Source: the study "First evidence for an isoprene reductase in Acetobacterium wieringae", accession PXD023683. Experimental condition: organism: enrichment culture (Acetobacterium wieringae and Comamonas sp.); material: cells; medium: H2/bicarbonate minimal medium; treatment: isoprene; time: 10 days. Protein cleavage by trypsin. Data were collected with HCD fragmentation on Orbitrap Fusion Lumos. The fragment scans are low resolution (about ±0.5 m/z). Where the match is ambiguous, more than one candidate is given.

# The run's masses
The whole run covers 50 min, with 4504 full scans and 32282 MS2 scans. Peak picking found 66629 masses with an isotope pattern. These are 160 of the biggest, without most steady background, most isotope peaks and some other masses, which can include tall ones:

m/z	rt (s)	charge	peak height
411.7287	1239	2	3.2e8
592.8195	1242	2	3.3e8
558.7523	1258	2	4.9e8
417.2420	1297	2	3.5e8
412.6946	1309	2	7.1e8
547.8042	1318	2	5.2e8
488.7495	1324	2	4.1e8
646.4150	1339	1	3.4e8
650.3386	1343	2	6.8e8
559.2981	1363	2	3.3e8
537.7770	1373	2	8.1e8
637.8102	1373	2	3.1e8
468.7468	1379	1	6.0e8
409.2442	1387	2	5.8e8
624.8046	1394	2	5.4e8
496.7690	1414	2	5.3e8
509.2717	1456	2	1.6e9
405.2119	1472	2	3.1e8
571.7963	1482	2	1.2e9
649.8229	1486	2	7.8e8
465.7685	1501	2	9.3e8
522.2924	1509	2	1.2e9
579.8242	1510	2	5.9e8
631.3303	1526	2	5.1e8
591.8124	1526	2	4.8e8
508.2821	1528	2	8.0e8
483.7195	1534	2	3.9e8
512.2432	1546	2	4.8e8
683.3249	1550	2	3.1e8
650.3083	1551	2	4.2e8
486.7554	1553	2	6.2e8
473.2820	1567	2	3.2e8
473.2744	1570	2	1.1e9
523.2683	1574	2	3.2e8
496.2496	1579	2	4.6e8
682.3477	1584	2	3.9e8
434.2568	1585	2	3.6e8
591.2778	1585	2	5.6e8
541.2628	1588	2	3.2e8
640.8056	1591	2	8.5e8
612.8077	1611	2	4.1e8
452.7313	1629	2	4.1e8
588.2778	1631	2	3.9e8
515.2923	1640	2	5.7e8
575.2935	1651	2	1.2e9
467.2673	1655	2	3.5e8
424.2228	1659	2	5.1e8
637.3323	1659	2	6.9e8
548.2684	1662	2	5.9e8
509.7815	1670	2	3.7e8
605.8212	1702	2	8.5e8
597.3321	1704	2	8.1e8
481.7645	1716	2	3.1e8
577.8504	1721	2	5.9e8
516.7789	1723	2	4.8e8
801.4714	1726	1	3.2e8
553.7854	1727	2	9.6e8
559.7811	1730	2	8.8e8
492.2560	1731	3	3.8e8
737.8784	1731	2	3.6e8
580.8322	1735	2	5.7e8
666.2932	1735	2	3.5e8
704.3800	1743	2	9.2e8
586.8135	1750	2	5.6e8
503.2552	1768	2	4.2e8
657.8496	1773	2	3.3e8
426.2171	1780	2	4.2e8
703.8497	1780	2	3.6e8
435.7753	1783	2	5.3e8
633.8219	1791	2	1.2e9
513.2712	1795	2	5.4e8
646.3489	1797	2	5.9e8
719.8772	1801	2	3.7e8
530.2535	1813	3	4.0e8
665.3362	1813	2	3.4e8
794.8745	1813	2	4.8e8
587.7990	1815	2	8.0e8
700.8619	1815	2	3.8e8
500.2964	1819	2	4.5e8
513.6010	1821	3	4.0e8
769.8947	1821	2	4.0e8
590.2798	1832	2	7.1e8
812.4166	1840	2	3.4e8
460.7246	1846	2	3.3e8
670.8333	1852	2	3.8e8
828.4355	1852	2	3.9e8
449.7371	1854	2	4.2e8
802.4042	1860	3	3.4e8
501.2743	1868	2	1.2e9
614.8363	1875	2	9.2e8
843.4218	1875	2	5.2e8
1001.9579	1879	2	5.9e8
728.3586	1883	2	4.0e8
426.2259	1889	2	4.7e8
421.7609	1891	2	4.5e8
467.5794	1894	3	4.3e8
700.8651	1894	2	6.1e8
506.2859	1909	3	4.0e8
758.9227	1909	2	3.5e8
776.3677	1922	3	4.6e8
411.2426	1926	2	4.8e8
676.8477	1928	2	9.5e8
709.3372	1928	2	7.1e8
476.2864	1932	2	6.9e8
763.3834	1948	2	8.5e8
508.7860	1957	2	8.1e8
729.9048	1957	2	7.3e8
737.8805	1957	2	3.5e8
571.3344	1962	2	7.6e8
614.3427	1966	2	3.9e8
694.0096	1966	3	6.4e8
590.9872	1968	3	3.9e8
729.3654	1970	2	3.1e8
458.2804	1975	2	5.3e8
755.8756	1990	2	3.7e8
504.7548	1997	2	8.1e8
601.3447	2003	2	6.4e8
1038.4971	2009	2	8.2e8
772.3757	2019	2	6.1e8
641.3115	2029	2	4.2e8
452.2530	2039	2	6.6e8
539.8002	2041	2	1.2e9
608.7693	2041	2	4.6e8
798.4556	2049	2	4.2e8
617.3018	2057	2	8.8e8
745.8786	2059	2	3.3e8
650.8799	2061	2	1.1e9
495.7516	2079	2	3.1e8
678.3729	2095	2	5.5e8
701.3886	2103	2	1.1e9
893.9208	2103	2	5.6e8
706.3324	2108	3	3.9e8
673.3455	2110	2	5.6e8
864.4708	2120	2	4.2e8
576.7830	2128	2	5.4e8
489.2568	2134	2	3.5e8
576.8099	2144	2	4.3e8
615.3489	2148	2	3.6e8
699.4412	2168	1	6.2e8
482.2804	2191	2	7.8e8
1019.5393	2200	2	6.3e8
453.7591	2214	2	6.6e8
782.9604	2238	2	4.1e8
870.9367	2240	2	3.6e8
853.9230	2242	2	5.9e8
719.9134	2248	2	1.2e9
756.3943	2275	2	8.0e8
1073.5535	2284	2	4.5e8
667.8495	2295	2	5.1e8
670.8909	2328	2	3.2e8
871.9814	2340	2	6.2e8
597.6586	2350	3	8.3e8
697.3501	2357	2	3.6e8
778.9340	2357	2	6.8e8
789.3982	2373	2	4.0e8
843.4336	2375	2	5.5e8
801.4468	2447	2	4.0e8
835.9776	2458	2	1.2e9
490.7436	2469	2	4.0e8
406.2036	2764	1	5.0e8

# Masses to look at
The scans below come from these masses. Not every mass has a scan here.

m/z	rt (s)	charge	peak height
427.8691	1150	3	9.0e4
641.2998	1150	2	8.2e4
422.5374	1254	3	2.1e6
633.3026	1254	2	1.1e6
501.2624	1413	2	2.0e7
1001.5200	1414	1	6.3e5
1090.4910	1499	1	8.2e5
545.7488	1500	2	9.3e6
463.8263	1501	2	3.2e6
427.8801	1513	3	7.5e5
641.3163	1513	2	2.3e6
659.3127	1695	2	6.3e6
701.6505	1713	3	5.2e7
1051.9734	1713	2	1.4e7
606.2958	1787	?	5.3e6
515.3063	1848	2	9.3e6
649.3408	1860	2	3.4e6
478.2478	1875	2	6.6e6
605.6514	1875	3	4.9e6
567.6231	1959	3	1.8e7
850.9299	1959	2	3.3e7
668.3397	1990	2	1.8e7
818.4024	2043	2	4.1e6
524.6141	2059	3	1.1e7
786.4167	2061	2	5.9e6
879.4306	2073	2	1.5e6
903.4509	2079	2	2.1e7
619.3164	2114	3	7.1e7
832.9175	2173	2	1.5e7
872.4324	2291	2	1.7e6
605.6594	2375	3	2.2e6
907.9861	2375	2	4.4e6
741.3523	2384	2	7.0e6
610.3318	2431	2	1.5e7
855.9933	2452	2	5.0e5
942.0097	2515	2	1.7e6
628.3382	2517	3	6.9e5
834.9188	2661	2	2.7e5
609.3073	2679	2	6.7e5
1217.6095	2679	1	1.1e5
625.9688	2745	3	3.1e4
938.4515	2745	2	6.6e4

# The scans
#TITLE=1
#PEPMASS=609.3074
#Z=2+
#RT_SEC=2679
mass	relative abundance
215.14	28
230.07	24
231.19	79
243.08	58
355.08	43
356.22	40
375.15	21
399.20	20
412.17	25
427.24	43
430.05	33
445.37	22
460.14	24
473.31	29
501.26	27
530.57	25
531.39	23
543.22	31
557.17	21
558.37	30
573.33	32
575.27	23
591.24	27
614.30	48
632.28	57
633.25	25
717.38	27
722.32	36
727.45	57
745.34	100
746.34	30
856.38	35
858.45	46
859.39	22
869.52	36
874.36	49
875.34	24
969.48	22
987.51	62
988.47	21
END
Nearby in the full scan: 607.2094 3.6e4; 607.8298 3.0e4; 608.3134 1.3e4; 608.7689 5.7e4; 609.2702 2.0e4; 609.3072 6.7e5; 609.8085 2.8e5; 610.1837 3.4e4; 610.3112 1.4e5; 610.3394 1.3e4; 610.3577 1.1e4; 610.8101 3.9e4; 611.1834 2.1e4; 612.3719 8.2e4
Top candidate: GDGAEMAIIELV (confidence 0.99)
Identified fragments: {"b(3)": 230.07, "y(2)": 231.19, "b(5)-H2O": 412.17, "b(5)": 430.05, "y(4)": 473.31, "b(6)-H2O": 543.22, "b(7)": 632.28, "b(7) isotope": 633.25, "a(8)": 717.38, "b(8)": 745.34, "b(8) isotope": 746.34, "b(9)": 858.45, "b(9) isotope": 859.39, "b(10)-H2O": 969.48, "b(10)": 987.51}

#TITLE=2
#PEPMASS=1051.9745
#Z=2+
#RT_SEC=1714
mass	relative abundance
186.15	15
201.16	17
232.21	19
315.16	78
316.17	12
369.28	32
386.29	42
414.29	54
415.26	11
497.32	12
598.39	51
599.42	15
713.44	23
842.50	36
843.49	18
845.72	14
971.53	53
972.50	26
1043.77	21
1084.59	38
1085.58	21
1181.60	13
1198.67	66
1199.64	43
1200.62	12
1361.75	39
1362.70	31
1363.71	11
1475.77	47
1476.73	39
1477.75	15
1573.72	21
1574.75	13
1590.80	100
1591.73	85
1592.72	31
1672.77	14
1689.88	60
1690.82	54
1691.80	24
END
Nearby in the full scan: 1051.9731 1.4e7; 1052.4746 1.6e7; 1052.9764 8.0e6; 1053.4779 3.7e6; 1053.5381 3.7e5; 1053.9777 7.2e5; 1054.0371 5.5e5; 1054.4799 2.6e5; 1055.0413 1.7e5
Top candidate: AENVVDNYNLEEDTQHGR (confidence 0.99)
Identified fragments: {"b(2)": 201.16, "y(2)": 232.21, "b(3)": 315.16, "y(3)": 369.28, "a(4)": 386.29, "b(4)": 414.29, "b(4) isotope": 415.26, "y(4)": 497.32, "y(5)": 598.39, "y(5) isotope": 599.42, "y(6)": 713.44, "y(7)": 842.50, "y(7) isotope": 843.49, "y(14)++": 845.72, "y(8)": 971.53, "y(8) isotope": 972.50, "y(9)": 1084.59, "y(9) isotope": 1085.58, "y(10)-NH3": 1181.60, "y(10)": 1198.67, "y(10) isotope": 1199.64, "y(11)": 1361.75, "y(11) isotope": 1362.70, "y(12)": 1475.77, "y(12) isotope": 1476.73, "y(13)-NH3": 1573.72, "y(13)-NH3 isotope": 1574.75, "y(13)": 1590.80, "y(13) isotope": 1591.73, "y(14)-NH3": 1672.77, "y(14)": 1689.88, "y(14) isotope": 1690.82}

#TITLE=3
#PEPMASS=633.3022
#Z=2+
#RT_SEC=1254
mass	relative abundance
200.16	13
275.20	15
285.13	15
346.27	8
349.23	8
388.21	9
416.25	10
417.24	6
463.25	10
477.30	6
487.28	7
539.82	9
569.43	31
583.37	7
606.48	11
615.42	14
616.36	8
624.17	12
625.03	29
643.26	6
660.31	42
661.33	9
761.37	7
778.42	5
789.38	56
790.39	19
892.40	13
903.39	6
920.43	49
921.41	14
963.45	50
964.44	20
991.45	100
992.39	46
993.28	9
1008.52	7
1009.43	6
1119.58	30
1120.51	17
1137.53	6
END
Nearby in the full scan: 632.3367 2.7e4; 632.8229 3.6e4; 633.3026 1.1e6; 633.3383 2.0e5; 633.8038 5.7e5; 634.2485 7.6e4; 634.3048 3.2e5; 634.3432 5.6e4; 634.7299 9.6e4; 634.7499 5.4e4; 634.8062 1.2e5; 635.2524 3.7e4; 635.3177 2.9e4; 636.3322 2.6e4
Top candidate: RMEAGDEMAKK (confidence 0.99)
Identified fragments: {"y(2)": 275.20, "y(3)": 346.27, "y(8)-H2O++": 416.25, "b(3)": 417.24, "y(4)": 477.30, "b(9)-H2O++": 487.28, "y(5)": 606.48, "precursor-H2O++": 624.17, "b(6)-NH3": 643.26, "b(6)": 660.31, "b(6) isotope": 661.33, "y(7)": 778.42, "b(7)": 789.38, "b(7) isotope": 790.39, "a(8)": 892.40, "b(8)-NH3": 903.39, "b(8)": 920.43, "b(8) isotope": 921.41, "a(9)": 963.45, "b(9)": 991.45, "b(9) isotope": 992.39, "b(10)": 1119.58, "b(10) isotope": 1120.51}

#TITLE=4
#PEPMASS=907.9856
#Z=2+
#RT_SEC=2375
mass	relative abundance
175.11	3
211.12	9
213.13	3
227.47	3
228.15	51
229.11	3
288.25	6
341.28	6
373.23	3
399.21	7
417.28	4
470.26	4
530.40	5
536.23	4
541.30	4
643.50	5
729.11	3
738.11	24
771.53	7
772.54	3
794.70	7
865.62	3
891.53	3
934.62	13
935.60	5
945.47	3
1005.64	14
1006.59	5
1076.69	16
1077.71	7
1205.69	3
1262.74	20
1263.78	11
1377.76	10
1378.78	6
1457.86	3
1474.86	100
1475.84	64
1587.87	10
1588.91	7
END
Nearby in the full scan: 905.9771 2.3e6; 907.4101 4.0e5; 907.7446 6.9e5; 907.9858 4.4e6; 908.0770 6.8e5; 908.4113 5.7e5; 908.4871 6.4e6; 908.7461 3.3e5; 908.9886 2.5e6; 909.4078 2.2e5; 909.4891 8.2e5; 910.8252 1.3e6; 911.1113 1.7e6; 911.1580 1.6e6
Top candidate: VQIPDGEAAYQILEIR (confidence 0.99)
Identified fragments: {"y(1)": 175.11, "b(2)-NH3": 211.12, "b(2)": 228.15, "y(2)": 288.25, "b(3)": 341.28, "y(3)-H2O": 399.21, "y(3)": 417.28, "y(4)": 530.40, "b(5)-NH3": 536.23, "y(5)": 643.50, "y(13)-H2O++": 729.11, "y(13)++": 738.11, "y(6)": 771.53, "y(6) isotope": 772.54, "y(14)++": 794.70, "y(7)": 934.62, "y(7) isotope": 935.60, "y(8)": 1005.64, "y(8) isotope": 1006.59, "y(9)": 1076.69, "y(9) isotope": 1077.71, "y(10)": 1205.69, "y(11)": 1262.74, "y(11) isotope": 1263.78, "y(12)": 1377.76, "y(12) isotope": 1378.78, "y(13)-NH3": 1457.86, "y(13)": 1474.86, "y(13) isotope": 1475.84, "y(14)": 1587.87, "y(14) isotope": 1588.91}

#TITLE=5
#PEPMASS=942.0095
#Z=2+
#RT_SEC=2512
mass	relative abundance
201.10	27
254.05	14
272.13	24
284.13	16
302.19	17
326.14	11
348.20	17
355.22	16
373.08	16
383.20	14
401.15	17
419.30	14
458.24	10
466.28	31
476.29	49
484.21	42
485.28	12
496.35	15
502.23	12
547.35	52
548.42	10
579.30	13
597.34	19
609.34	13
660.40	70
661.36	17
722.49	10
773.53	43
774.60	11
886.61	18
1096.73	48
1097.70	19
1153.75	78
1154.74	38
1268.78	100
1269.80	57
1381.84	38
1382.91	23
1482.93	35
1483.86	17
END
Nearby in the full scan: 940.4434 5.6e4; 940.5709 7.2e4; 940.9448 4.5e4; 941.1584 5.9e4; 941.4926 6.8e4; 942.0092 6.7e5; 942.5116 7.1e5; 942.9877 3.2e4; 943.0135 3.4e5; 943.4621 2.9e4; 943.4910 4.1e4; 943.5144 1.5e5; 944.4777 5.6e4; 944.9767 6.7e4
Top candidate: EAAETIDGPLLILAGAGSGK (confidence 0.99)
Identified fragments: {"b(2)": 201.10, "b(3)-H2O": 254.05, "b(3)": 272.13, "y(4)": 348.20, "b(4)-H2O": 383.20, "b(4)": 401.15, "y(5)": 419.30, "y(6)-H2O": 458.24, "y(6)": 476.29, "b(5)-H2O": 484.21, "b(5)-H2O isotope": 485.28, "b(5)": 502.23, "y(7)": 547.35, "y(7) isotope": 548.42, "b(6)-H2O": 597.34, "y(8)": 660.40, "y(8) isotope": 661.36, "y(9)": 773.53, "y(9) isotope": 774.60, "y(10)": 886.61, "y(12)": 1096.73, "y(12) isotope": 1097.70, "y(13)": 1153.75, "y(13) isotope": 1154.74, "y(14)": 1268.78, "y(14) isotope": 1269.80, "y(15)": 1381.84, "y(15) isotope": 1382.91, "y(16)": 1482.93, "y(16) isotope": 1483.86}

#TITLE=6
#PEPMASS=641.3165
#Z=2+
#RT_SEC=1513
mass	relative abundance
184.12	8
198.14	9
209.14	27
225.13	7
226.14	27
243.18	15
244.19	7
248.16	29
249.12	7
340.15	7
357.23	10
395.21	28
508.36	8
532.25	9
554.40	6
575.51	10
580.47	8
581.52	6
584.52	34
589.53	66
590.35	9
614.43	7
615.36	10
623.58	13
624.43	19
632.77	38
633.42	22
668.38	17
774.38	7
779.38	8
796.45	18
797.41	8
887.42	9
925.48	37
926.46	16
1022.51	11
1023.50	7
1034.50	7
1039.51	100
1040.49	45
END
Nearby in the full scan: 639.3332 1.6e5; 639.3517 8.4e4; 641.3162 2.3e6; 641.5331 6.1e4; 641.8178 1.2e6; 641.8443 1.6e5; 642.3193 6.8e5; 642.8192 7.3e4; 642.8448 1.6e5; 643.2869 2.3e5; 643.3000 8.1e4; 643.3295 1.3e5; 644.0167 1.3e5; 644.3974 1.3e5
Top candidate: NKNEQC[+57.0215]IFTK (confidence 0.99)
Identified fragments: {"b(2)-H2O": 225.13, "b(2)-NH3": 226.14, "b(2)": 243.18, "y(2)": 248.16, "b(3)-NH3": 340.15, "b(3)": 357.23, "y(3)": 395.21, "y(4)": 508.36, "y(9)-H2O++": 575.51, "y(9)++": 584.52, "b(5)": 614.43, "precursor-H2O++": 632.77, "y(5)": 668.38, "b(6)": 774.38, "y(6)-NH3": 779.38, "y(6)": 796.45, "y(6) isotope": 797.41, "b(7)": 887.42, "y(7)": 925.48, "y(7) isotope": 926.46, "y(8)-NH3": 1022.51, "y(8)-NH3 isotope": 1023.50, "b(8)": 1034.50, "y(8)": 1039.51, "y(8) isotope": 1040.49}

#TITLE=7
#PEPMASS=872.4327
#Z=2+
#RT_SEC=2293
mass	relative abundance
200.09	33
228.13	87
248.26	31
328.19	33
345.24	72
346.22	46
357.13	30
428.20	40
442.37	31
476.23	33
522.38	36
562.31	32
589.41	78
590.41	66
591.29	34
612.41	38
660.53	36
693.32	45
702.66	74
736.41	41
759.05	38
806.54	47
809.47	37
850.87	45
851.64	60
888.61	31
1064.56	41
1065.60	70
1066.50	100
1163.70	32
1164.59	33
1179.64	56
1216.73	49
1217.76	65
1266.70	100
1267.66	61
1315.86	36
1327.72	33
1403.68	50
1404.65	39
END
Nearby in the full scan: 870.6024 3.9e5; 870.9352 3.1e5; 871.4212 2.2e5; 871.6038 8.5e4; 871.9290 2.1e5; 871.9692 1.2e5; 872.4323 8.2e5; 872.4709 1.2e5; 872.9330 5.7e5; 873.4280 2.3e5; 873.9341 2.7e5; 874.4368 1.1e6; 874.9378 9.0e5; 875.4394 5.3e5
Top candidate: [+43.0058]-LALHSIMENTDDITK (confidence 0.55)
Identified fragments: {"a(2)": 200.09, "b(2)": 228.13, "y(2)": 248.26, "y(4)": 476.23, "y(13)++": 759.05, "y(7)": 806.54, "b(7)": 809.47, "y(9)": 1066.50, "y(10)": 1179.64, "y(11)": 1266.70, "y(11) isotope": 1267.66, "y(12)": 1403.68, "y(12) isotope": 1404.65}

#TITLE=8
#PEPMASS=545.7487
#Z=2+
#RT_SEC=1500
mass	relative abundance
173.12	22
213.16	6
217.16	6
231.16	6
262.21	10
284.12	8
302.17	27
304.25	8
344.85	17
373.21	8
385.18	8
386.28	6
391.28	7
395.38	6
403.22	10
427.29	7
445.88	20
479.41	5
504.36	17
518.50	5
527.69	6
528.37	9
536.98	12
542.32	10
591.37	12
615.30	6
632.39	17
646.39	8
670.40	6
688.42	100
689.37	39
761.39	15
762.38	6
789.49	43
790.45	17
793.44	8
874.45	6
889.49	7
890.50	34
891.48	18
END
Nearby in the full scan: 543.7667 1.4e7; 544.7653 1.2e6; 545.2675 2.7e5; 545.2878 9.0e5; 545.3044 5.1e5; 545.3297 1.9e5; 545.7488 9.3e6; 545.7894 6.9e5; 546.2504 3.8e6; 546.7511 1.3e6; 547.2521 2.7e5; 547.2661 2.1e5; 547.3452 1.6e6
Top candidate: DGETPSLEDK (confidence 0.99)
Identified fragments: {"b(2)": 173.12, "y(2)": 262.21, "b(3)-H2O": 284.12, "b(3)": 302.17, "y(6)++": 344.85, "y(3)-H2O": 373.21, "b(4)-H2O": 385.18, "y(3)": 391.28, "y(7)++": 395.38, "b(4)": 403.22, "y(9)-H2O++": 479.41, "y(4)": 504.36, "precursor-H2O++": 536.98, "y(5)": 591.37, "y(6)-H2O": 670.40, "y(6)": 688.42, "y(6) isotope": 689.37, "y(7)": 789.49, "y(7) isotope": 790.45}

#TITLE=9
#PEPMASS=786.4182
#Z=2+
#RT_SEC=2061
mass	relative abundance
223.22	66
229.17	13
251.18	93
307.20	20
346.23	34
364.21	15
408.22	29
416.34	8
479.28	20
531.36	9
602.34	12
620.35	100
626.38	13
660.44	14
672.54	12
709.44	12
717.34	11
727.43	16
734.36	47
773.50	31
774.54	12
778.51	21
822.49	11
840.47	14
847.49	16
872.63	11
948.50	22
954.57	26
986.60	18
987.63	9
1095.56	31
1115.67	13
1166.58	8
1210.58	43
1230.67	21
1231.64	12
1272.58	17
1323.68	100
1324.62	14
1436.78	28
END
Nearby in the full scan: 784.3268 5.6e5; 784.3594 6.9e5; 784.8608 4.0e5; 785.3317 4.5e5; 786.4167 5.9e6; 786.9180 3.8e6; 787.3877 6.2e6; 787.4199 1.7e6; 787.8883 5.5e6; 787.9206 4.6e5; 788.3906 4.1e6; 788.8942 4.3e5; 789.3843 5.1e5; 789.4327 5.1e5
Top candidate: IDIDENVIEDIKR (confidence 0.90)
Identified fragments: {"b(2)": 229.17, "y(3)": 416.34, "y(4)": 531.36, "y(5)": 660.44, "y(11)++": 672.54, "y(6)": 773.50, "y(6) isotope": 774.54, "y(7)": 872.63, "y(8)": 986.60, "y(8) isotope": 987.63, "y(9)": 1115.67, "y(10)": 1230.67, "y(10) isotope": 1231.64}

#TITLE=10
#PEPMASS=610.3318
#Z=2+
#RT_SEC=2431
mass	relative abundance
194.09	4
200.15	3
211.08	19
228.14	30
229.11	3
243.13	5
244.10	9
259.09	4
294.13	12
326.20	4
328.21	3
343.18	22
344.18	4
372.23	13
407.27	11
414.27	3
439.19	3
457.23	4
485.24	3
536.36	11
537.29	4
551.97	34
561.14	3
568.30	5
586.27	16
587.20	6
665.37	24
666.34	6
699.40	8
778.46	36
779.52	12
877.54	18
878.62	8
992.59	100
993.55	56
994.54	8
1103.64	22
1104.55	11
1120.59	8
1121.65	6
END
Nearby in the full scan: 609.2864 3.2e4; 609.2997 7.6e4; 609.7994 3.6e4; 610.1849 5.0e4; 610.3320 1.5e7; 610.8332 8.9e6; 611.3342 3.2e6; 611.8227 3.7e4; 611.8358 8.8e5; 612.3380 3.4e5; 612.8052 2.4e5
Top candidate: VQDVIEELFK (confidence 0.99)
Identified fragments: {"a(2)": 200.15, "b(2)-NH3": 211.08, "b(2)": 228.14, "y(2)": 294.13, "b(3)-NH3": 326.20, "b(3)": 343.18, "y(3)": 407.27, "a(4)": 414.27, "y(7)++": 439.19, "y(4)": 536.36, "y(9)-H2O++": 551.97, "y(5)": 665.37, "y(6)": 778.46, "y(6) isotope": 779.52, "y(7)": 877.54, "y(7) isotope": 878.62, "y(8)": 992.59, "y(8) isotope": 993.55, "y(9)-NH3": 1103.64, "y(9)-NH3 isotope": 1104.55, "y(9)": 1120.59, "y(9) isotope": 1121.65}

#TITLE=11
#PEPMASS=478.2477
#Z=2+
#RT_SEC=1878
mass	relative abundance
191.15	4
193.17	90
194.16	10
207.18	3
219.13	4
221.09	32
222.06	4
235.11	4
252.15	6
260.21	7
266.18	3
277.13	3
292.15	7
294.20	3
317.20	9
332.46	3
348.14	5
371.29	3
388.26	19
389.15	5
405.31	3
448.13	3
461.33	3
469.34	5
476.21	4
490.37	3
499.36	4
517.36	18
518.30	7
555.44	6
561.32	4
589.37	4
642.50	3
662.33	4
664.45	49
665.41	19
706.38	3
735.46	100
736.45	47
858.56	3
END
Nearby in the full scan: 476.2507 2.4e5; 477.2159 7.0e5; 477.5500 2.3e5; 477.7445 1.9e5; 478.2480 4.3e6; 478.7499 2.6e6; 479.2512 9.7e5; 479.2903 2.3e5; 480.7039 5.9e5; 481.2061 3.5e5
Top candidate: GYAFEAGLK (confidence 0.99)
Identified fragments: {"a(2)": 193.17, "b(2)": 221.09, "y(2)": 260.21, "b(3)": 292.15, "y(3)": 317.20, "y(4)-NH3": 371.29, "y(4)": 388.26, "y(4) isotope": 389.15, "precursor-H2O++": 469.34, "y(5)-H2O": 499.36, "y(5)": 517.36, "y(5) isotope": 518.30, "y(6)": 664.45, "y(6) isotope": 665.41, "y(7)": 735.46, "y(7) isotope": 736.45}

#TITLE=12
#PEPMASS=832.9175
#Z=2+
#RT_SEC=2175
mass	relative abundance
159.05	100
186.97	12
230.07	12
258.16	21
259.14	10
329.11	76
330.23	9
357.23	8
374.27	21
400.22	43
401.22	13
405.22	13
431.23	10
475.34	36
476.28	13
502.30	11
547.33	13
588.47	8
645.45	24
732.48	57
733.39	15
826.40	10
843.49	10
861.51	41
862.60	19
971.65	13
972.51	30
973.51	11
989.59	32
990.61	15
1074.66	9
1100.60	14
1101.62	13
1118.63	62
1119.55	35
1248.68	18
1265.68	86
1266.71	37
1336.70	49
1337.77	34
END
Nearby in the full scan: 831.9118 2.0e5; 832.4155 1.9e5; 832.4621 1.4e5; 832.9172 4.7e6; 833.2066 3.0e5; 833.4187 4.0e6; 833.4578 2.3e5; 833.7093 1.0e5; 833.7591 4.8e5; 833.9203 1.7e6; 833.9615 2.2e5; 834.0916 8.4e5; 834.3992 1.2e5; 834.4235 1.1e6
Top candidate: AAWAFEQESGLTNLK (confidence 0.99)
Identified fragments: {"W immonium": 159.05, "b(3)": 329.11, "y(3)-NH3": 357.23, "y(3)": 374.27, "b(4)": 400.22, "b(4) isotope": 401.22, "y(8)++": 431.23, "y(4)": 475.34, "y(4) isotope": 476.28, "b(5)": 547.33, "y(5)": 588.47, "y(6)": 645.45, "y(7)": 732.48, "y(7) isotope": 733.39, "y(8)-H2O": 843.49, "y(8)": 861.51, "y(8) isotope": 862.60, "y(9)-H2O": 971.65, "y(9)-NH3": 972.51, "y(9)-NH3 isotope": 973.51, "y(9)": 989.59, "y(9) isotope": 990.61, "y(10)-H2O": 1100.60, "y(10)": 1118.63, "y(10) isotope": 1119.55, "y(11)-NH3": 1248.68, "y(11)": 1265.68, "y(11) isotope": 1266.71, "y(12)": 1336.70, "y(12) isotope": 1337.77}

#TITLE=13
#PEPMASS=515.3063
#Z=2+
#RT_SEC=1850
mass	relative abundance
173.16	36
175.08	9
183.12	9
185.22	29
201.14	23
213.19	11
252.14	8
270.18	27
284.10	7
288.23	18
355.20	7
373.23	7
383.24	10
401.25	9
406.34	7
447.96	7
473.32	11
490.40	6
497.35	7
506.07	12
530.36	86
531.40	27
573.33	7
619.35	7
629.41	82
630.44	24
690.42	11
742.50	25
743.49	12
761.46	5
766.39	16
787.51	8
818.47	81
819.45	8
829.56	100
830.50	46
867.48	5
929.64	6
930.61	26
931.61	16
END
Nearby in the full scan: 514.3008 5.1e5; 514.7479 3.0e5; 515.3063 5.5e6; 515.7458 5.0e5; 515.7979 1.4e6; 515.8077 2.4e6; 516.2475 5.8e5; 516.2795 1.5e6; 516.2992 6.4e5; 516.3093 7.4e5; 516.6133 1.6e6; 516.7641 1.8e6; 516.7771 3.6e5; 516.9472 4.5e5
Top candidate: VTSLVGNIAR (confidence 0.99)
Identified fragments: {"a(2)": 173.16, "y(1)": 175.08, "b(2)-H2O": 183.12, "b(2)": 201.14, "b(3)-H2O": 270.18, "b(3)": 288.23, "a(4)": 373.23, "b(4)-H2O": 383.24, "b(4)": 401.25, "y(8)-H2O++": 406.34, "y(4)": 473.32, "y(5)": 530.36, "y(5) isotope": 531.40, "y(6)": 629.41, "y(6) isotope": 630.44, "y(7)": 742.50, "y(7) isotope": 743.49, "b(8)-H2O": 766.39, "y(8)": 829.56, "y(8) isotope": 830.50, "y(9)": 930.61, "y(9) isotope": 931.61}

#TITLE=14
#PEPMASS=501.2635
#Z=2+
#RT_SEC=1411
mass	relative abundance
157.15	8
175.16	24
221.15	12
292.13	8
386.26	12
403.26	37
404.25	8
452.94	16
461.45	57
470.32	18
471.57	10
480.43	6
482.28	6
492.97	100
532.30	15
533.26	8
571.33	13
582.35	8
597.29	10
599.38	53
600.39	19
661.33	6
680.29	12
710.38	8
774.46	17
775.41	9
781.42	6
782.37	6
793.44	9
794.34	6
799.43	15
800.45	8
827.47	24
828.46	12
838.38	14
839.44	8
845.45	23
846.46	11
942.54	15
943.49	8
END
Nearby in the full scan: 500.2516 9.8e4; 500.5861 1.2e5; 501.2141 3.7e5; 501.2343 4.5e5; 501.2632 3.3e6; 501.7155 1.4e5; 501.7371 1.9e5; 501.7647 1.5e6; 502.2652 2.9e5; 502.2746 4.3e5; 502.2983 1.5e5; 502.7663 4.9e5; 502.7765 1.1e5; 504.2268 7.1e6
Top candidate: RAIEEPMR (confidence 0.99)
Identified fragments: {"y(1)-H2O": 157.15, "y(1)": 175.16, "y(3)-NH3": 386.26, "y(3)": 403.26, "y(3) isotope": 404.25, "b(4)": 470.32, "y(4)": 532.30, "a(5)": 571.33, "b(5)-NH3": 582.35, "b(5)": 599.38, "b(5) isotope": 600.39, "y(5)": 661.33, "y(6)": 774.46, "y(6) isotope": 775.41, "a(7)": 799.43, "b(7)": 827.47, "y(7)": 845.45, "y(7) isotope": 846.46}

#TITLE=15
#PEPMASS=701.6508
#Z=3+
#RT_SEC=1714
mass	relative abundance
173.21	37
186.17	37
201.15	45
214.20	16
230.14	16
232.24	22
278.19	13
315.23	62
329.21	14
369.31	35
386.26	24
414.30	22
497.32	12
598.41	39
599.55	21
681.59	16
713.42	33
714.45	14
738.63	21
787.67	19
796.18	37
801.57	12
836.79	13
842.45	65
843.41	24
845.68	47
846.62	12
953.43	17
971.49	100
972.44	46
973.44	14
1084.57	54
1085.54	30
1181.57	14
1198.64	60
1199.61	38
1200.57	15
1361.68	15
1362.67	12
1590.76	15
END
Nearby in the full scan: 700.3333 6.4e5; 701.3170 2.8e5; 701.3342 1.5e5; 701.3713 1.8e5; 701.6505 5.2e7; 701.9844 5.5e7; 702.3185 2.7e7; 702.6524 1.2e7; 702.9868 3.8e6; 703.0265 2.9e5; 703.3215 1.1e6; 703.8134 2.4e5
The same neutral mass as scan 2, in a different charge state and at about the same time. Recurring here: that scan's y(6), y(7), y(8), y(9), y(10), y(11), y(13) and y(14)++.
Top candidate: AENVVDNYNLEEDTQHGR (confidence 0.99)
Identified fragments: {"a(2)": 173.21, "b(2)": 201.15, "y(2)-H2O": 214.20, "y(2)": 232.24, "b(3)": 315.23, "y(3)": 369.31, "a(4)": 386.26, "b(4)": 414.30, "y(4)": 497.32, "y(5)": 598.41, "y(11)++": 681.59, "y(6)": 713.42, "y(12)++": 738.63, "y(13)++": 796.18, "y(7)": 842.45, "y(7) isotope": 843.41, "y(14)++": 845.68, "y(8)-H2O": 953.43, "y(8)": 971.49, "y(8) isotope": 972.44, "y(9)": 1084.57, "y(9) isotope": 1085.54, "y(10)-NH3": 1181.57, "y(10)": 1198.64, "y(10) isotope": 1199.61, "y(11)": 1361.68, "y(11) isotope": 1362.67, "y(13)": 1590.76}

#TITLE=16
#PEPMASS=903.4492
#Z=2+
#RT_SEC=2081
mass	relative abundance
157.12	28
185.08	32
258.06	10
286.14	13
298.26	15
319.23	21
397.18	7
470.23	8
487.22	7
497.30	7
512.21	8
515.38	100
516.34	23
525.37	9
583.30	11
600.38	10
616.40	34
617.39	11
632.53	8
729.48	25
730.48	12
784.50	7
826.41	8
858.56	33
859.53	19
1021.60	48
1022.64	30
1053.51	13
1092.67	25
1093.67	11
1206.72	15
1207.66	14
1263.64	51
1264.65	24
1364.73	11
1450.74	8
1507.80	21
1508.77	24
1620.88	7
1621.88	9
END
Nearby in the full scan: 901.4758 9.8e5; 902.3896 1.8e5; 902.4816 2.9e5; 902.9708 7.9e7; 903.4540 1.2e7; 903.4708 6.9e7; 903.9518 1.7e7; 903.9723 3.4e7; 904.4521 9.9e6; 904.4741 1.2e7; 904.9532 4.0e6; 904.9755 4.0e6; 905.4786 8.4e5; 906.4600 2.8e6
Top candidate: GEAALTPLGGIGEDTGGYK (confidence 0.90)
Identified fragments: {"b(3)": 258.06, "y(9)++": 470.23, "a(6)": 515.38, "y(5) or b(6)-H2O": 525.37, "y(13)++": 632.53, "y(8)": 826.41, "y(11)": 1053.51, "y(13)": 1263.64, "y(13) isotope": 1264.65, "y(14)": 1364.73}

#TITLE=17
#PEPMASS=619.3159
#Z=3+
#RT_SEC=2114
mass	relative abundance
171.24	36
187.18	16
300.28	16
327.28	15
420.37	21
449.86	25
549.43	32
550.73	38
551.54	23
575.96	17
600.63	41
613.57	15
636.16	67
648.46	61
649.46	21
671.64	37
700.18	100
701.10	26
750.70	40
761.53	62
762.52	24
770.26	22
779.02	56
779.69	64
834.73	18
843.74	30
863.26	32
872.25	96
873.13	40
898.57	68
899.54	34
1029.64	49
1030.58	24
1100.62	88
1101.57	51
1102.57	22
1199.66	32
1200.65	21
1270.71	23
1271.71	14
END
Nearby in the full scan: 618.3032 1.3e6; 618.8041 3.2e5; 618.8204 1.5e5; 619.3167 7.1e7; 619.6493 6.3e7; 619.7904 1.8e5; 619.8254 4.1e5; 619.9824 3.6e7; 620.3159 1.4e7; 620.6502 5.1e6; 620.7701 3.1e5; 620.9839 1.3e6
Top candidate: LGEGTGAAVAMHLVESSAR (confidence 0.99)
Identified fragments: {"b(2)": 171.24, "b(3)": 300.28, "y(4)": 420.37, "y(8)++": 449.86, "y(5)": 549.43, "y(10)++": 550.73, "y(11)++": 600.63, "precursor-H2O+++": 613.57, "y(12)++": 636.16, "y(6)": 648.46, "y(6) isotope": 649.46, "y(13)++": 671.64, "y(14)++": 700.18, "y(15)++": 750.70, "y(7)": 761.53, "y(16)++": 779.02, "y(17)-H2O++": 834.73, "y(17)++": 843.74, "y(18)++": 872.25, "y(8)": 898.57, "y(8) isotope": 899.54, "y(9)": 1029.64, "y(9) isotope": 1030.58, "y(10)": 1100.62, "y(10) isotope": 1101.57, "y(11)": 1199.66, "y(11) isotope": 1200.65, "y(12)": 1270.71, "y(12) isotope": 1271.71}

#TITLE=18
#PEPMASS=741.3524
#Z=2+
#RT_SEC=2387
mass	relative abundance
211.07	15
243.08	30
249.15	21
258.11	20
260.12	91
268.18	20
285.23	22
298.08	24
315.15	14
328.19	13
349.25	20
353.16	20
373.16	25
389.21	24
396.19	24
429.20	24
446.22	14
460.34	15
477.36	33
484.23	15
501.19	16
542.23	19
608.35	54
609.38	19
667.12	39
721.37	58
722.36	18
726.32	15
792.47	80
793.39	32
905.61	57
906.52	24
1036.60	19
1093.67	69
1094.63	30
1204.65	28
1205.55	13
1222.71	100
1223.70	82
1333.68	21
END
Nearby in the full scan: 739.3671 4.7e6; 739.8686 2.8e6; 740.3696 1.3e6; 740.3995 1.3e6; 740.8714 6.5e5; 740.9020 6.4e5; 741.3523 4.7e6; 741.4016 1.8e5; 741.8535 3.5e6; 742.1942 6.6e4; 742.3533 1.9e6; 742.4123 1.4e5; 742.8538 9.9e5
Top candidate: MQEGMLALMQMAK (confidence 0.99)
Identified fragments: {"b(2)-NH3": 243.08, "b(2)": 260.12, "y(3)": 349.25, "b(3)": 389.21, "b(4)-NH3": 429.20, "b(4)": 446.22, "y(4)-NH3": 460.34, "y(4)": 477.36, "y(5)": 608.35, "y(5) isotope": 609.38, "y(6)": 721.37, "y(6) isotope": 722.36, "y(7)": 792.47, "y(7) isotope": 793.39, "y(8)": 905.61, "y(8) isotope": 906.52, "y(9)": 1036.60, "y(10)": 1093.67, "y(10) isotope": 1094.63, "y(11)-H2O": 1204.65, "y(11)-H2O isotope": 1205.55, "y(11)": 1222.71, "y(11) isotope": 1223.70, "y(12)-NH3": 1333.68}

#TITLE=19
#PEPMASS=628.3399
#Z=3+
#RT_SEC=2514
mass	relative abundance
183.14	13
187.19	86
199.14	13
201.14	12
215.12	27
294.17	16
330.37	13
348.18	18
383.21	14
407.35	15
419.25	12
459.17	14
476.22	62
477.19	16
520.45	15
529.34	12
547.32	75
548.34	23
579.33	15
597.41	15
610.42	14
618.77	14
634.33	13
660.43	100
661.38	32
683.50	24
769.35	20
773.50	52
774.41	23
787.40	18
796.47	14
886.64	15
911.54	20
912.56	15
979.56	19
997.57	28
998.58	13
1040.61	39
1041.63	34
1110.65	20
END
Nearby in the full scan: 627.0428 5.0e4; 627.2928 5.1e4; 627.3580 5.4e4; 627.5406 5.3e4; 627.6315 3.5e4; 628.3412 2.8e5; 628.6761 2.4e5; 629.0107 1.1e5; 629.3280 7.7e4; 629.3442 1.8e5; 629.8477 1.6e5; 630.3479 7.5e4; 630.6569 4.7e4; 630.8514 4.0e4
The same neutral mass as scan 5, at another charge and at about the same time. Shared peaks include that scan's b(2), y(4), y(5), y(6), y(7), y(8), y(9) and y(10).
Top candidate: EAAETIDGPLLILAGAGSGK (confidence 0.90)
Identified fragments: {"b(2)-H2O": 183.14, "y(2)-NH3": 187.19, "b(2)": 201.14, "y(4)": 348.18, "b(4)-H2O": 383.21, "y(5)": 419.25, "y(6)-NH3": 459.17, "y(6)": 476.22, "y(6) isotope": 477.19, "y(7)-H2O": 529.34, "y(7)": 547.32, "y(7) isotope": 548.34, "b(6)-H2O": 597.41, "y(8)": 660.43, "y(8) isotope": 661.38, "b(8)-H2O": 769.35, "y(9)": 773.50, "y(9) isotope": 774.41, "b(8)": 787.40, "y(10)": 886.64, "b(10)-H2O": 979.56, "b(10)": 997.57, "b(10) isotope": 998.58, "b(11)": 1110.65}

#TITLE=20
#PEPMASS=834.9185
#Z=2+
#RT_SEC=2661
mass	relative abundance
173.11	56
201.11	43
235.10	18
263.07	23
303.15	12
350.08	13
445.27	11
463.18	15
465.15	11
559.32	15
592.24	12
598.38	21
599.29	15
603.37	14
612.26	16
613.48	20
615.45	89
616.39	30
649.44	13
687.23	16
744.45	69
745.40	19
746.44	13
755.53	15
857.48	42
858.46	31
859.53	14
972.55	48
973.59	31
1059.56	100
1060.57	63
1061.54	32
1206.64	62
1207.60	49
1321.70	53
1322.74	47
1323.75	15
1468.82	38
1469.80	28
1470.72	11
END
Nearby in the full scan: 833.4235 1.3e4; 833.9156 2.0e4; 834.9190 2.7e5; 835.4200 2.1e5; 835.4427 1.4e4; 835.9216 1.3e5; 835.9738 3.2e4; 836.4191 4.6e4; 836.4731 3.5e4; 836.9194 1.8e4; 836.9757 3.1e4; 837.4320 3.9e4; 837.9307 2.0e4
Top candidate: SIFDFSDIEPMLVR (confidence 0.99)
Identified fragments: {"a(2)": 173.11, "b(2)": 201.11, "b(4)-H2O": 445.27, "b(4)": 463.18, "b(5)-H2O": 592.24, "y(5)-NH3": 598.38, "y(5)": 615.45, "y(5) isotope": 616.39, "y(6)": 744.45, "y(6) isotope": 745.40, "y(7)": 857.48, "y(8)": 972.55, "y(8) isotope": 973.59, "y(9)": 1059.56, "y(9) isotope": 1060.57, "y(10)": 1206.64, "y(10) isotope": 1207.60, "y(11)": 1321.70, "y(11) isotope": 1322.74, "y(12)": 1468.82, "y(12) isotope": 1469.80}

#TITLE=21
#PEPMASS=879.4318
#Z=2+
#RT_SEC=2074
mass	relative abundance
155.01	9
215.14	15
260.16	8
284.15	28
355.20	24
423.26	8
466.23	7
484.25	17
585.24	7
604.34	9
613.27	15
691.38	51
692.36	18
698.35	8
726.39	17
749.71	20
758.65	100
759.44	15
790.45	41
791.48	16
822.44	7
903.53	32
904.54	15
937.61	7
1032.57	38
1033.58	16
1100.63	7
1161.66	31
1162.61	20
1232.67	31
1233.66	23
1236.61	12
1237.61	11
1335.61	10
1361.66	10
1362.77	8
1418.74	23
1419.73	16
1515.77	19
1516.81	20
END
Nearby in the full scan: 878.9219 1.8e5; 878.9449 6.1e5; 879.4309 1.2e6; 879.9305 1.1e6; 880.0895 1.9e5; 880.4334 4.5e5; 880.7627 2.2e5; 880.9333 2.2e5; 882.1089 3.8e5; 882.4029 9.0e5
Top candidate: ELPGEAEELVSNEVSR (confidence 0.99)
Identified fragments: {"a(2)": 215.14, "y(5)": 604.34, "y(6)": 691.38, "y(6) isotope": 692.36, "a(7)": 698.35, "b(7)": 726.39, "y(14)++": 758.65, "y(7)": 790.45, "y(7) isotope": 791.48, "y(8)": 903.53, "y(8) isotope": 904.54, "y(9)": 1032.57, "y(9) isotope": 1033.58, "y(10)": 1161.66, "y(10) isotope": 1162.61, "y(11)": 1232.67, "y(11) isotope": 1233.66, "y(12)": 1361.66, "y(12) isotope": 1362.77, "y(13)": 1418.74, "y(13) isotope": 1419.73, "y(14)": 1515.77, "y(14) isotope": 1516.81}

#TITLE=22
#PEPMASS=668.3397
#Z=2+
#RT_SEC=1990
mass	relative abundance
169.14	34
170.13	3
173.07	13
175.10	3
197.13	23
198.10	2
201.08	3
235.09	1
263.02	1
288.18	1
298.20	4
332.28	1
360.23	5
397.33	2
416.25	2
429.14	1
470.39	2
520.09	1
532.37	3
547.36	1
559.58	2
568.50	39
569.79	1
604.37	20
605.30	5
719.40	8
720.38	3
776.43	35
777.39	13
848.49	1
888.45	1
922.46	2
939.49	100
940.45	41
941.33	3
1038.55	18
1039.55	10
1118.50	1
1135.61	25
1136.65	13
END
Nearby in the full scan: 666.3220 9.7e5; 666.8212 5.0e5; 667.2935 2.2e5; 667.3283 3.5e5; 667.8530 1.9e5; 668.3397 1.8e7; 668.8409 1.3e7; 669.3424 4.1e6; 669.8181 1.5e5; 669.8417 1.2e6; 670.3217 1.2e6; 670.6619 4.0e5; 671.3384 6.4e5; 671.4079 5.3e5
Top candidate: SLPVYGDGMQIR (confidence 0.99)
Identified fragments: {"a(2)": 173.07, "y(1)": 175.10, "b(2)": 201.08, "b(3)": 298.20, "y(6)++": 360.23, "b(4)": 397.33, "y(3)": 416.25, "y(8)++": 470.39, "a(5)": 532.37, "y(4)": 547.36, "y(10)++": 568.50, "y(5)": 604.37, "y(5) isotope": 605.30, "y(6)": 719.40, "y(6) isotope": 720.38, "y(7)": 776.43, "y(7) isotope": 777.39, "y(8)-NH3": 922.46, "y(8)": 939.49, "y(8) isotope": 940.45, "y(9)": 1038.55, "y(9) isotope": 1039.55, "y(10)": 1135.61, "y(10) isotope": 1136.65}

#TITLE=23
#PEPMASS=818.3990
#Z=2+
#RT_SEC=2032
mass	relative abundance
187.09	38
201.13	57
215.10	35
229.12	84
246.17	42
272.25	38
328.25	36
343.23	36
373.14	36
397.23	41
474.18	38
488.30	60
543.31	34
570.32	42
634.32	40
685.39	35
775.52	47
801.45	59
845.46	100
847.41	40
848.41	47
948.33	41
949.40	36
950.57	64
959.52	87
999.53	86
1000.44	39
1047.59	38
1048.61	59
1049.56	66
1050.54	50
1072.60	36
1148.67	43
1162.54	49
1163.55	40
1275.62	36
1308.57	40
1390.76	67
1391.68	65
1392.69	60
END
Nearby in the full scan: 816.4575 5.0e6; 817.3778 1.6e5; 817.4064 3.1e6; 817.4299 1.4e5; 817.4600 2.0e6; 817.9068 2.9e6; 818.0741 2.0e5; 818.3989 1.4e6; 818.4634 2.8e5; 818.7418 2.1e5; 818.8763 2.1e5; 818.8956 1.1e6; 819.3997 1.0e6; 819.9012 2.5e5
Top candidate: AKEQLDAGADYLDLN (confidence 0.75)
Identified fragments: {"y(2)": 246.17, "y(4)": 474.18, "b(5)": 570.32, "b(6)": 685.39, "b(10)": 999.53, "b(10) isotope": 1000.44, "b(11)": 1162.54, "b(11) isotope": 1163.55, "b(12)": 1275.62, "b(13)": 1390.76, "b(13) isotope": 1391.68}

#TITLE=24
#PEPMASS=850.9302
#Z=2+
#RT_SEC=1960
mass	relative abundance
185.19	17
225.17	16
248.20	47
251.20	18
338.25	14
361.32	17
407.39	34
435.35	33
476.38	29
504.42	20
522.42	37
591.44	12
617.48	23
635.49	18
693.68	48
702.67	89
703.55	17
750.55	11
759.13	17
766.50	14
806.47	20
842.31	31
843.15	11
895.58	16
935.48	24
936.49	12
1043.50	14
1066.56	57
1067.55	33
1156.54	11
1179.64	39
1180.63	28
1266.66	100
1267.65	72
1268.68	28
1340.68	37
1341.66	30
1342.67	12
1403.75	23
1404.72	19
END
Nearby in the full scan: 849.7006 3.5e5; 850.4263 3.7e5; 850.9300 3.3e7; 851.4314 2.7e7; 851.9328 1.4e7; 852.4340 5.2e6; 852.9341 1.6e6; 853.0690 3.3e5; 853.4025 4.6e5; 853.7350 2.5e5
Top candidate: LALHSIMENTDDITK (confidence 0.99)
Identified fragments: {"b(2)": 185.19, "y(2)": 248.20, "y(3)": 361.32, "a(4)": 407.39, "b(4)": 435.35, "y(4)": 476.38, "b(5)-H2O": 504.42, "b(5)": 522.42, "y(5)": 591.44, "b(6)-H2O": 617.48, "b(6)": 635.49, "y(12)++": 702.67, "y(13)++": 759.13, "b(7)": 766.50, "y(7)": 806.47, "precursor-H2O++": 842.31, "b(8)": 895.58, "y(8)": 935.48, "y(8) isotope": 936.49, "y(9)": 1066.56, "y(9) isotope": 1067.55, "y(10)": 1179.64, "y(10) isotope": 1180.63, "y(11)": 1266.66, "y(11) isotope": 1267.65, "b(12)": 1340.68, "b(12) isotope": 1341.66, "y(12)": 1403.75, "y(12) isotope": 1404.72}

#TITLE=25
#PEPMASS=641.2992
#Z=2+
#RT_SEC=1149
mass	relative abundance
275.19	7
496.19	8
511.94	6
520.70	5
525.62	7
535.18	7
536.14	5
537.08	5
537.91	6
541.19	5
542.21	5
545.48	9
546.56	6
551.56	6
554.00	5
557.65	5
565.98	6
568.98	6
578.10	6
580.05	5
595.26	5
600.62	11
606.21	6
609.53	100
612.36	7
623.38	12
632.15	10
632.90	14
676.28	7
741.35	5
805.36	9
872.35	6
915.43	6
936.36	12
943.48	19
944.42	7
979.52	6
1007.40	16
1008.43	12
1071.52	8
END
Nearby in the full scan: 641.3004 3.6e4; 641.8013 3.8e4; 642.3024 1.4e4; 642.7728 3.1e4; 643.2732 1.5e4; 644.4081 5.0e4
Relative to scan 3, the neutral mass is about 15.99 Da heavier. Shared peaks include that scan's y(2). Shifted by that mass: scan 3's b(6) to 676.28, b(7) to 805.36, b(8) to 936.36, b(9) to 1007.40.
Top candidate: RM[+15.9949]EAGDEMAKK (confidence 0.90)
Identified fragments: {"y(2)": 275.19, "precursor-H2O++": 632.15, "b(6)": 676.28, "b(7)": 805.36, "b(8)": 936.36, "b(9)": 1007.40, "b(9) isotope": 1008.43}

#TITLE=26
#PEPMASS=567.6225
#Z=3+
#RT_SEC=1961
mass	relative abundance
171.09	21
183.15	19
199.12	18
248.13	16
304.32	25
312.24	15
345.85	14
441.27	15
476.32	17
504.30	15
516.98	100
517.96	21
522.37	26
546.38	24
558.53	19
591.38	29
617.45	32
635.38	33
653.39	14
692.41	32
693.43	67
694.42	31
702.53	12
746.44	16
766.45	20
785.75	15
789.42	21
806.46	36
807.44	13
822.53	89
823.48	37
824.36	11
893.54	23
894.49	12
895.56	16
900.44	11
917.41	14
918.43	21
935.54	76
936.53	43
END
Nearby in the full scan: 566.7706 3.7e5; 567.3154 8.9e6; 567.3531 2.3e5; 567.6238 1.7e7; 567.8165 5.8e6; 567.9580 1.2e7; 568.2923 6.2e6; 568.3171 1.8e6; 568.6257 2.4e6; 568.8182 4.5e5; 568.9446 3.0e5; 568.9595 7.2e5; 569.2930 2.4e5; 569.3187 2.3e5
The same neutral mass as scan 24, in a different charge state and at about the same time. Shared peaks include scan 24's b(7), b(8), y(2), y(4), y(5), y(7), y(8) and y(12)++.
Top candidate: LALHSIMENTDDITK (confidence 0.99)
Identified fragments: {"y(2)": 248.13, "y(4)": 476.32, "b(5)-H2O": 504.30, "b(5)": 522.37, "y(5)": 591.38, "b(6)-H2O": 617.45, "b(6)": 635.38, "y(6)": 692.41, "y(12)++": 702.53, "b(7)": 766.45, "y(7)-NH3": 789.42, "y(7)": 806.46, "y(7) isotope": 807.44, "b(8)": 895.56, "y(8)-NH3": 918.43, "y(8)": 935.54, "y(8) isotope": 936.53}

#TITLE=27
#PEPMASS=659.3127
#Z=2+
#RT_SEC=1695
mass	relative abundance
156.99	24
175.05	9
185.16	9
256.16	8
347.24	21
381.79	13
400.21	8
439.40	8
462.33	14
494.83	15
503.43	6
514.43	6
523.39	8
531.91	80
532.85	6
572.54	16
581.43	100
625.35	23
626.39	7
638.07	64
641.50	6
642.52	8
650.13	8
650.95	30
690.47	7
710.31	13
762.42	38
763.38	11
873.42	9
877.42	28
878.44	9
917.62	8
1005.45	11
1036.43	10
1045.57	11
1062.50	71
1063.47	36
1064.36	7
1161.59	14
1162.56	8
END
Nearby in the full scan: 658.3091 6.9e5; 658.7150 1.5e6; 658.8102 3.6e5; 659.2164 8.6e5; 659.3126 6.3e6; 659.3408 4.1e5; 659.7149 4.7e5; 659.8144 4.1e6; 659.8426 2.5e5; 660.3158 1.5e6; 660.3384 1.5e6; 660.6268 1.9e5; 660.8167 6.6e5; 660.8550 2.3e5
Top candidate: [+43.0058]-IVGQDHYDTAR (confidence 0.85)
Identified fragments: {"b(1)": 156.99, "y(1)": 175.05, "b(2)": 256.16, "y(3)": 347.24, "y(6)++": 381.79, "y(7)++": 439.40, "y(4)": 462.33, "y(8)++": 503.43, "y(9)++": 531.91, "b(10)++ or y(10)-H2O++": 572.54, "y(10)++": 581.43, "y(5)": 625.35, "y(5) isotope": 626.39, "precursor-H2O++": 650.13, "y(6)": 762.42, "y(6) isotope": 763.38, "y(7)": 877.42, "y(7) isotope": 878.44, "y(8)": 1005.45, "y(9)-NH3": 1045.57, "y(9)": 1062.50, "y(9) isotope": 1063.47, "y(10)": 1161.59, "y(10) isotope": 1162.56}

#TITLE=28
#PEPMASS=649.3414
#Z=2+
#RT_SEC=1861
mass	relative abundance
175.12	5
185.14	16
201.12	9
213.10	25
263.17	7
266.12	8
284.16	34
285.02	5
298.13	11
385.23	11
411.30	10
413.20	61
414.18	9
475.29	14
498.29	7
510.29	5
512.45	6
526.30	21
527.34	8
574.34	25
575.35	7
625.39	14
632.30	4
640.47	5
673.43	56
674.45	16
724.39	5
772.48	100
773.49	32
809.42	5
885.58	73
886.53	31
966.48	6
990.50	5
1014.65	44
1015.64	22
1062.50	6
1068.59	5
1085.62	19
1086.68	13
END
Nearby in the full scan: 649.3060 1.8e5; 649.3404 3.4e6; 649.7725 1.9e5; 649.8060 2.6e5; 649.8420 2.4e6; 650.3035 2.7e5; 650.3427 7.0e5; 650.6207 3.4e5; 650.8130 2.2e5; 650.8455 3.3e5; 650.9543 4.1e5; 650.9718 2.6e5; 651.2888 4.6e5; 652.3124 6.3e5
Top candidate: DPAEIVVVNGER (confidence 0.99)
Identified fragments: {"y(1)": 175.12, "a(2)": 185.14, "b(2)": 213.10, "b(3)-H2O": 266.12, "b(3)": 284.16, "a(4)": 385.23, "b(4)": 413.20, "b(4) isotope": 414.18, "y(4)": 475.29, "a(5)": 498.29, "b(5)": 526.30, "b(5) isotope": 527.34, "y(5)": 574.34, "y(5) isotope": 575.35, "b(6)": 625.39, "precursor-H2O++": 640.47, "y(6)": 673.43, "y(6) isotope": 674.45, "b(7)": 724.39, "y(7)": 772.48, "y(7) isotope": 773.49, "y(8)": 885.58, "y(8) isotope": 886.53, "a(10)": 966.48, "y(9)": 1014.65, "y(9) isotope": 1015.64, "y(10)-NH3": 1068.59, "y(10)": 1085.62, "y(10) isotope": 1086.68}

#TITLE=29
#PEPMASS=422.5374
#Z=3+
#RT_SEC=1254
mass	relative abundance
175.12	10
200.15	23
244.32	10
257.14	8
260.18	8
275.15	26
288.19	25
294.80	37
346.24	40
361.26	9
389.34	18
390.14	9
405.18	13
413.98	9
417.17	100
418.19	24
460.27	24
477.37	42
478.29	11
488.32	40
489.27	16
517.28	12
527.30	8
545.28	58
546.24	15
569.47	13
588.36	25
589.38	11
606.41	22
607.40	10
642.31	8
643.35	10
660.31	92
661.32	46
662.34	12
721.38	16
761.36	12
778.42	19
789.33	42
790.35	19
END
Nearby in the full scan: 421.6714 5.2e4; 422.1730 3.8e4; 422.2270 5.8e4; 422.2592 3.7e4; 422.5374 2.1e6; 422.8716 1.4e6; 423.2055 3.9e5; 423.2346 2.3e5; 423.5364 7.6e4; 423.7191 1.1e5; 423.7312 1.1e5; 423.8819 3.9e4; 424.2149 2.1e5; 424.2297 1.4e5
Same neutral mass as scan 3, in a different charge state and at about the same time. The peaks in common include that scan's b(3), b(6), b(7), y(2), y(3), y(4), y(5) and y(7).
Top candidate: RMEAGDEMAKK (confidence 0.99)
Identified fragments: {"y(2)-H2O": 257.14, "a(2) or y(7)+++": 260.18, "y(2)": 275.15, "b(2)": 288.19, "y(5)-H2O++": 294.80, "y(3)": 346.24, "y(6)++": 361.26, "b(3)": 417.17, "b(3) isotope": 418.19, "y(4)-NH3 or a(4)": 460.27, "y(4)": 477.37, "y(4) isotope": 478.29, "b(4)": 488.32, "b(4) isotope": 489.27, "b(5)-H2O": 527.30, "b(5)": 545.28, "b(5) isotope": 546.24, "y(5)-H2O": 588.36, "y(5)-H2O isotope": 589.38, "y(5)": 606.41, "y(5) isotope": 607.40, "b(6)-H2O": 642.31, "b(6)": 660.31, "b(6) isotope": 661.32, "y(6)": 721.38, "y(7)-NH3 or a(7)": 761.36, "y(7)": 778.42, "b(7)": 789.33, "b(7) isotope": 790.35}

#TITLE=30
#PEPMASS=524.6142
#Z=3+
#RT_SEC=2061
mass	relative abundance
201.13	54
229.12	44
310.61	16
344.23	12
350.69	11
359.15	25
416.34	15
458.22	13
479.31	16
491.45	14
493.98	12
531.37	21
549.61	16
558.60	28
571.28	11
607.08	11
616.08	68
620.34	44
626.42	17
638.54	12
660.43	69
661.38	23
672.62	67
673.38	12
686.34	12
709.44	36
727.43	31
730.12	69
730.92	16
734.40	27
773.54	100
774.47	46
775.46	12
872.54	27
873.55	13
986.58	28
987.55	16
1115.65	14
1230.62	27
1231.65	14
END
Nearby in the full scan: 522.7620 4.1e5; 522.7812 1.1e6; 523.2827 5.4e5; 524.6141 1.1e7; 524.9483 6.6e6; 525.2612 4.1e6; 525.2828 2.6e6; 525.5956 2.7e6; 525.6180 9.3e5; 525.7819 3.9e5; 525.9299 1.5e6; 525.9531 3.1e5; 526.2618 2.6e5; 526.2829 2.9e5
Same neutral mass as scan 9, at another charge and at about the same time. Shared peaks include scan 9's y(4), y(5), y(6), y(7), y(8), y(9), y(10) and y(11)++.
Top candidate: IDIDENVIEDIKR (confidence 0.99)
Identified fragments: {"a(2)": 201.13, "b(2)": 229.12, "b(6)++": 350.69, "y(3)": 416.34, "y(8)++": 493.98, "y(4)": 531.37, "y(9)++": 558.60, "y(10)-H2O++": 607.08, "y(10)++": 616.08, "b(11)-H2O++": 626.42, "y(5)": 660.43, "y(5) isotope": 661.38, "y(11)++": 672.62, "y(12)++": 730.12, "y(6)": 773.54, "y(6) isotope": 774.47, "y(7)": 872.54, "y(7) isotope": 873.55, "y(8)": 986.58, "y(8) isotope": 987.55, "y(9)": 1115.65, "y(10)": 1230.62, "y(10) isotope": 1231.65}

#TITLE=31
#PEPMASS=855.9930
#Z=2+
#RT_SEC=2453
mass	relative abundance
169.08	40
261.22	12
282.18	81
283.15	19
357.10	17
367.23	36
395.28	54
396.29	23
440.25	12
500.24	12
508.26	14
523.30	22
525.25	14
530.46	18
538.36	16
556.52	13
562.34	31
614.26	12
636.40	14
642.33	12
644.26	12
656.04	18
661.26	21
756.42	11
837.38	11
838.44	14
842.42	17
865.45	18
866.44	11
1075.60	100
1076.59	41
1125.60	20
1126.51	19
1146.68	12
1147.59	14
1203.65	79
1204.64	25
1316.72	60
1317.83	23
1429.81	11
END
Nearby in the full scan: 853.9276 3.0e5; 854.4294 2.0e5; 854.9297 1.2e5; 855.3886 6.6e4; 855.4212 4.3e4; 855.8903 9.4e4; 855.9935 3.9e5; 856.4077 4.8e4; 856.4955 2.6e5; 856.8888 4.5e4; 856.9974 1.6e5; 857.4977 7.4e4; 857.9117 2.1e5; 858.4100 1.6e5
Top candidate: PALIIGAPIGFVGAAESK (confidence 0.99)
Identified fragments: {"b(2)": 169.08, "b(3)": 282.18, "a(4)": 367.23, "b(4)": 395.28, "b(5)": 508.26, "y(11)++": 538.36, "y(6)": 562.34, "b(7)": 636.40, "y(7)-NH3": 644.26, "y(7)": 661.26, "y(9)": 865.45, "y(9) isotope": 866.44, "y(11)": 1075.60, "y(11) isotope": 1076.59, "y(12)": 1146.68, "y(13)": 1203.65, "y(13) isotope": 1204.64, "y(14)": 1316.72, "y(14) isotope": 1317.83, "y(15)": 1429.81}

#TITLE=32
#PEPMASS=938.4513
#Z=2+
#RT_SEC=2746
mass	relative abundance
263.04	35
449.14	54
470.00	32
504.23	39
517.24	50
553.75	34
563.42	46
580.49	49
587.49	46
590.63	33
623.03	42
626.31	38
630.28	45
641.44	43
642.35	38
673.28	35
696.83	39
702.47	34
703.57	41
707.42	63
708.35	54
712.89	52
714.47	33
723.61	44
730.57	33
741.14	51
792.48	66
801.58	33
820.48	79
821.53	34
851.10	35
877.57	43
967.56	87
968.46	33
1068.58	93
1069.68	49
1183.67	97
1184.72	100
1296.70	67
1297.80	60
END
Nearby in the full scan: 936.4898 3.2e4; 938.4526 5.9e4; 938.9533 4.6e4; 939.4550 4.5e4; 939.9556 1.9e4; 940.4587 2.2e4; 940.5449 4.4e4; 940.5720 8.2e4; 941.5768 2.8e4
Top candidate: ADFDMLDTFIANYAIR (confidence 0.90)
Identified fragments: {"b(4)": 449.14, "y(6)": 707.42, "y(12)++": 714.47, "y(7)": 820.48, "y(7) isotope": 821.53, "y(8)": 967.56, "y(8) isotope": 968.46, "y(9)": 1068.58, "y(9) isotope": 1069.68, "y(10)": 1183.67, "y(11)": 1296.70, "y(11) isotope": 1297.80}

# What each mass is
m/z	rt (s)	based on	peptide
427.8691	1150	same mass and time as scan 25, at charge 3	RM[+15.9949]EAGDEMAKK
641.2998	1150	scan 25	RM[+15.9949]EAGDEMAKK
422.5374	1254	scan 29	RMEAGDEMAKK
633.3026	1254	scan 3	RMEAGDEMAKK
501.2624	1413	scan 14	RAIEEPMR
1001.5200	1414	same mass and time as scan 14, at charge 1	RAIEEPMR
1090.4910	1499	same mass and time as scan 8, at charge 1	DGETPSLEDK
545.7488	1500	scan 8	DGETPSLEDK
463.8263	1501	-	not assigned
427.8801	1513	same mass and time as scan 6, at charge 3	NKNEQC[+57.0215]IFTK
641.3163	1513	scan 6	NKNEQC[+57.0215]IFTK
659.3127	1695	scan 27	[+43.0058]-IVGQDHYDTAR
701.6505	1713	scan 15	AENVVDNYNLEEDTQHGR
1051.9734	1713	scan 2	AENVVDNYNLEEDTQHGR
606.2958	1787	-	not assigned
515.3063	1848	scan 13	VTSLVGNIAR
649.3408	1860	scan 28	DPAEIVVVNGER
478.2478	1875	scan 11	GYAFEAGLK
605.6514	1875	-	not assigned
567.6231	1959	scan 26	LALHSIMENTDDITK
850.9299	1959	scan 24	LALHSIMENTDDITK
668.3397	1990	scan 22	SLPVYGDGMQIR
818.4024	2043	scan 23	AKEQLDAGADYLDLN (uncertain)
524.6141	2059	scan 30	IDIDENVIEDIKR
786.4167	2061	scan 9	IDIDENVIEDIKR
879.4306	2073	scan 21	ELPGEAEELVSNEVSR
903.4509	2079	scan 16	GEAALTPLGGIGEDTGGYK
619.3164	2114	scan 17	LGEGTGAAVAMHLVESSAR
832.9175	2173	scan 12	AAWAFEQESGLTNLK
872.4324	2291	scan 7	[+43.0058]-LALHSIMENTDDITK (uncertain)
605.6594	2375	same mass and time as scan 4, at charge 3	VQIPDGEAAYQILEIR
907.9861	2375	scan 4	VQIPDGEAAYQILEIR
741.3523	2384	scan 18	MQEGMLALMQMAK
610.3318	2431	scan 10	VQDVIEELFK
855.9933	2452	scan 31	PALIIGAPIGFVGAAESK
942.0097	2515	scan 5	EAAETIDGPLLILAGAGSGK
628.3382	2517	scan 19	EAAETIDGPLLILAGAGSGK
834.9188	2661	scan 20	SIFDFSDIEPMLVR
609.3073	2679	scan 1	GDGAEMAIIELV
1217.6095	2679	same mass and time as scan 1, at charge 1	GDGAEMAIIELV
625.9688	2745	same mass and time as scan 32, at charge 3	ADFDMLDTFIANYAIR
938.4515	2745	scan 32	ADFDMLDTFIANYAIR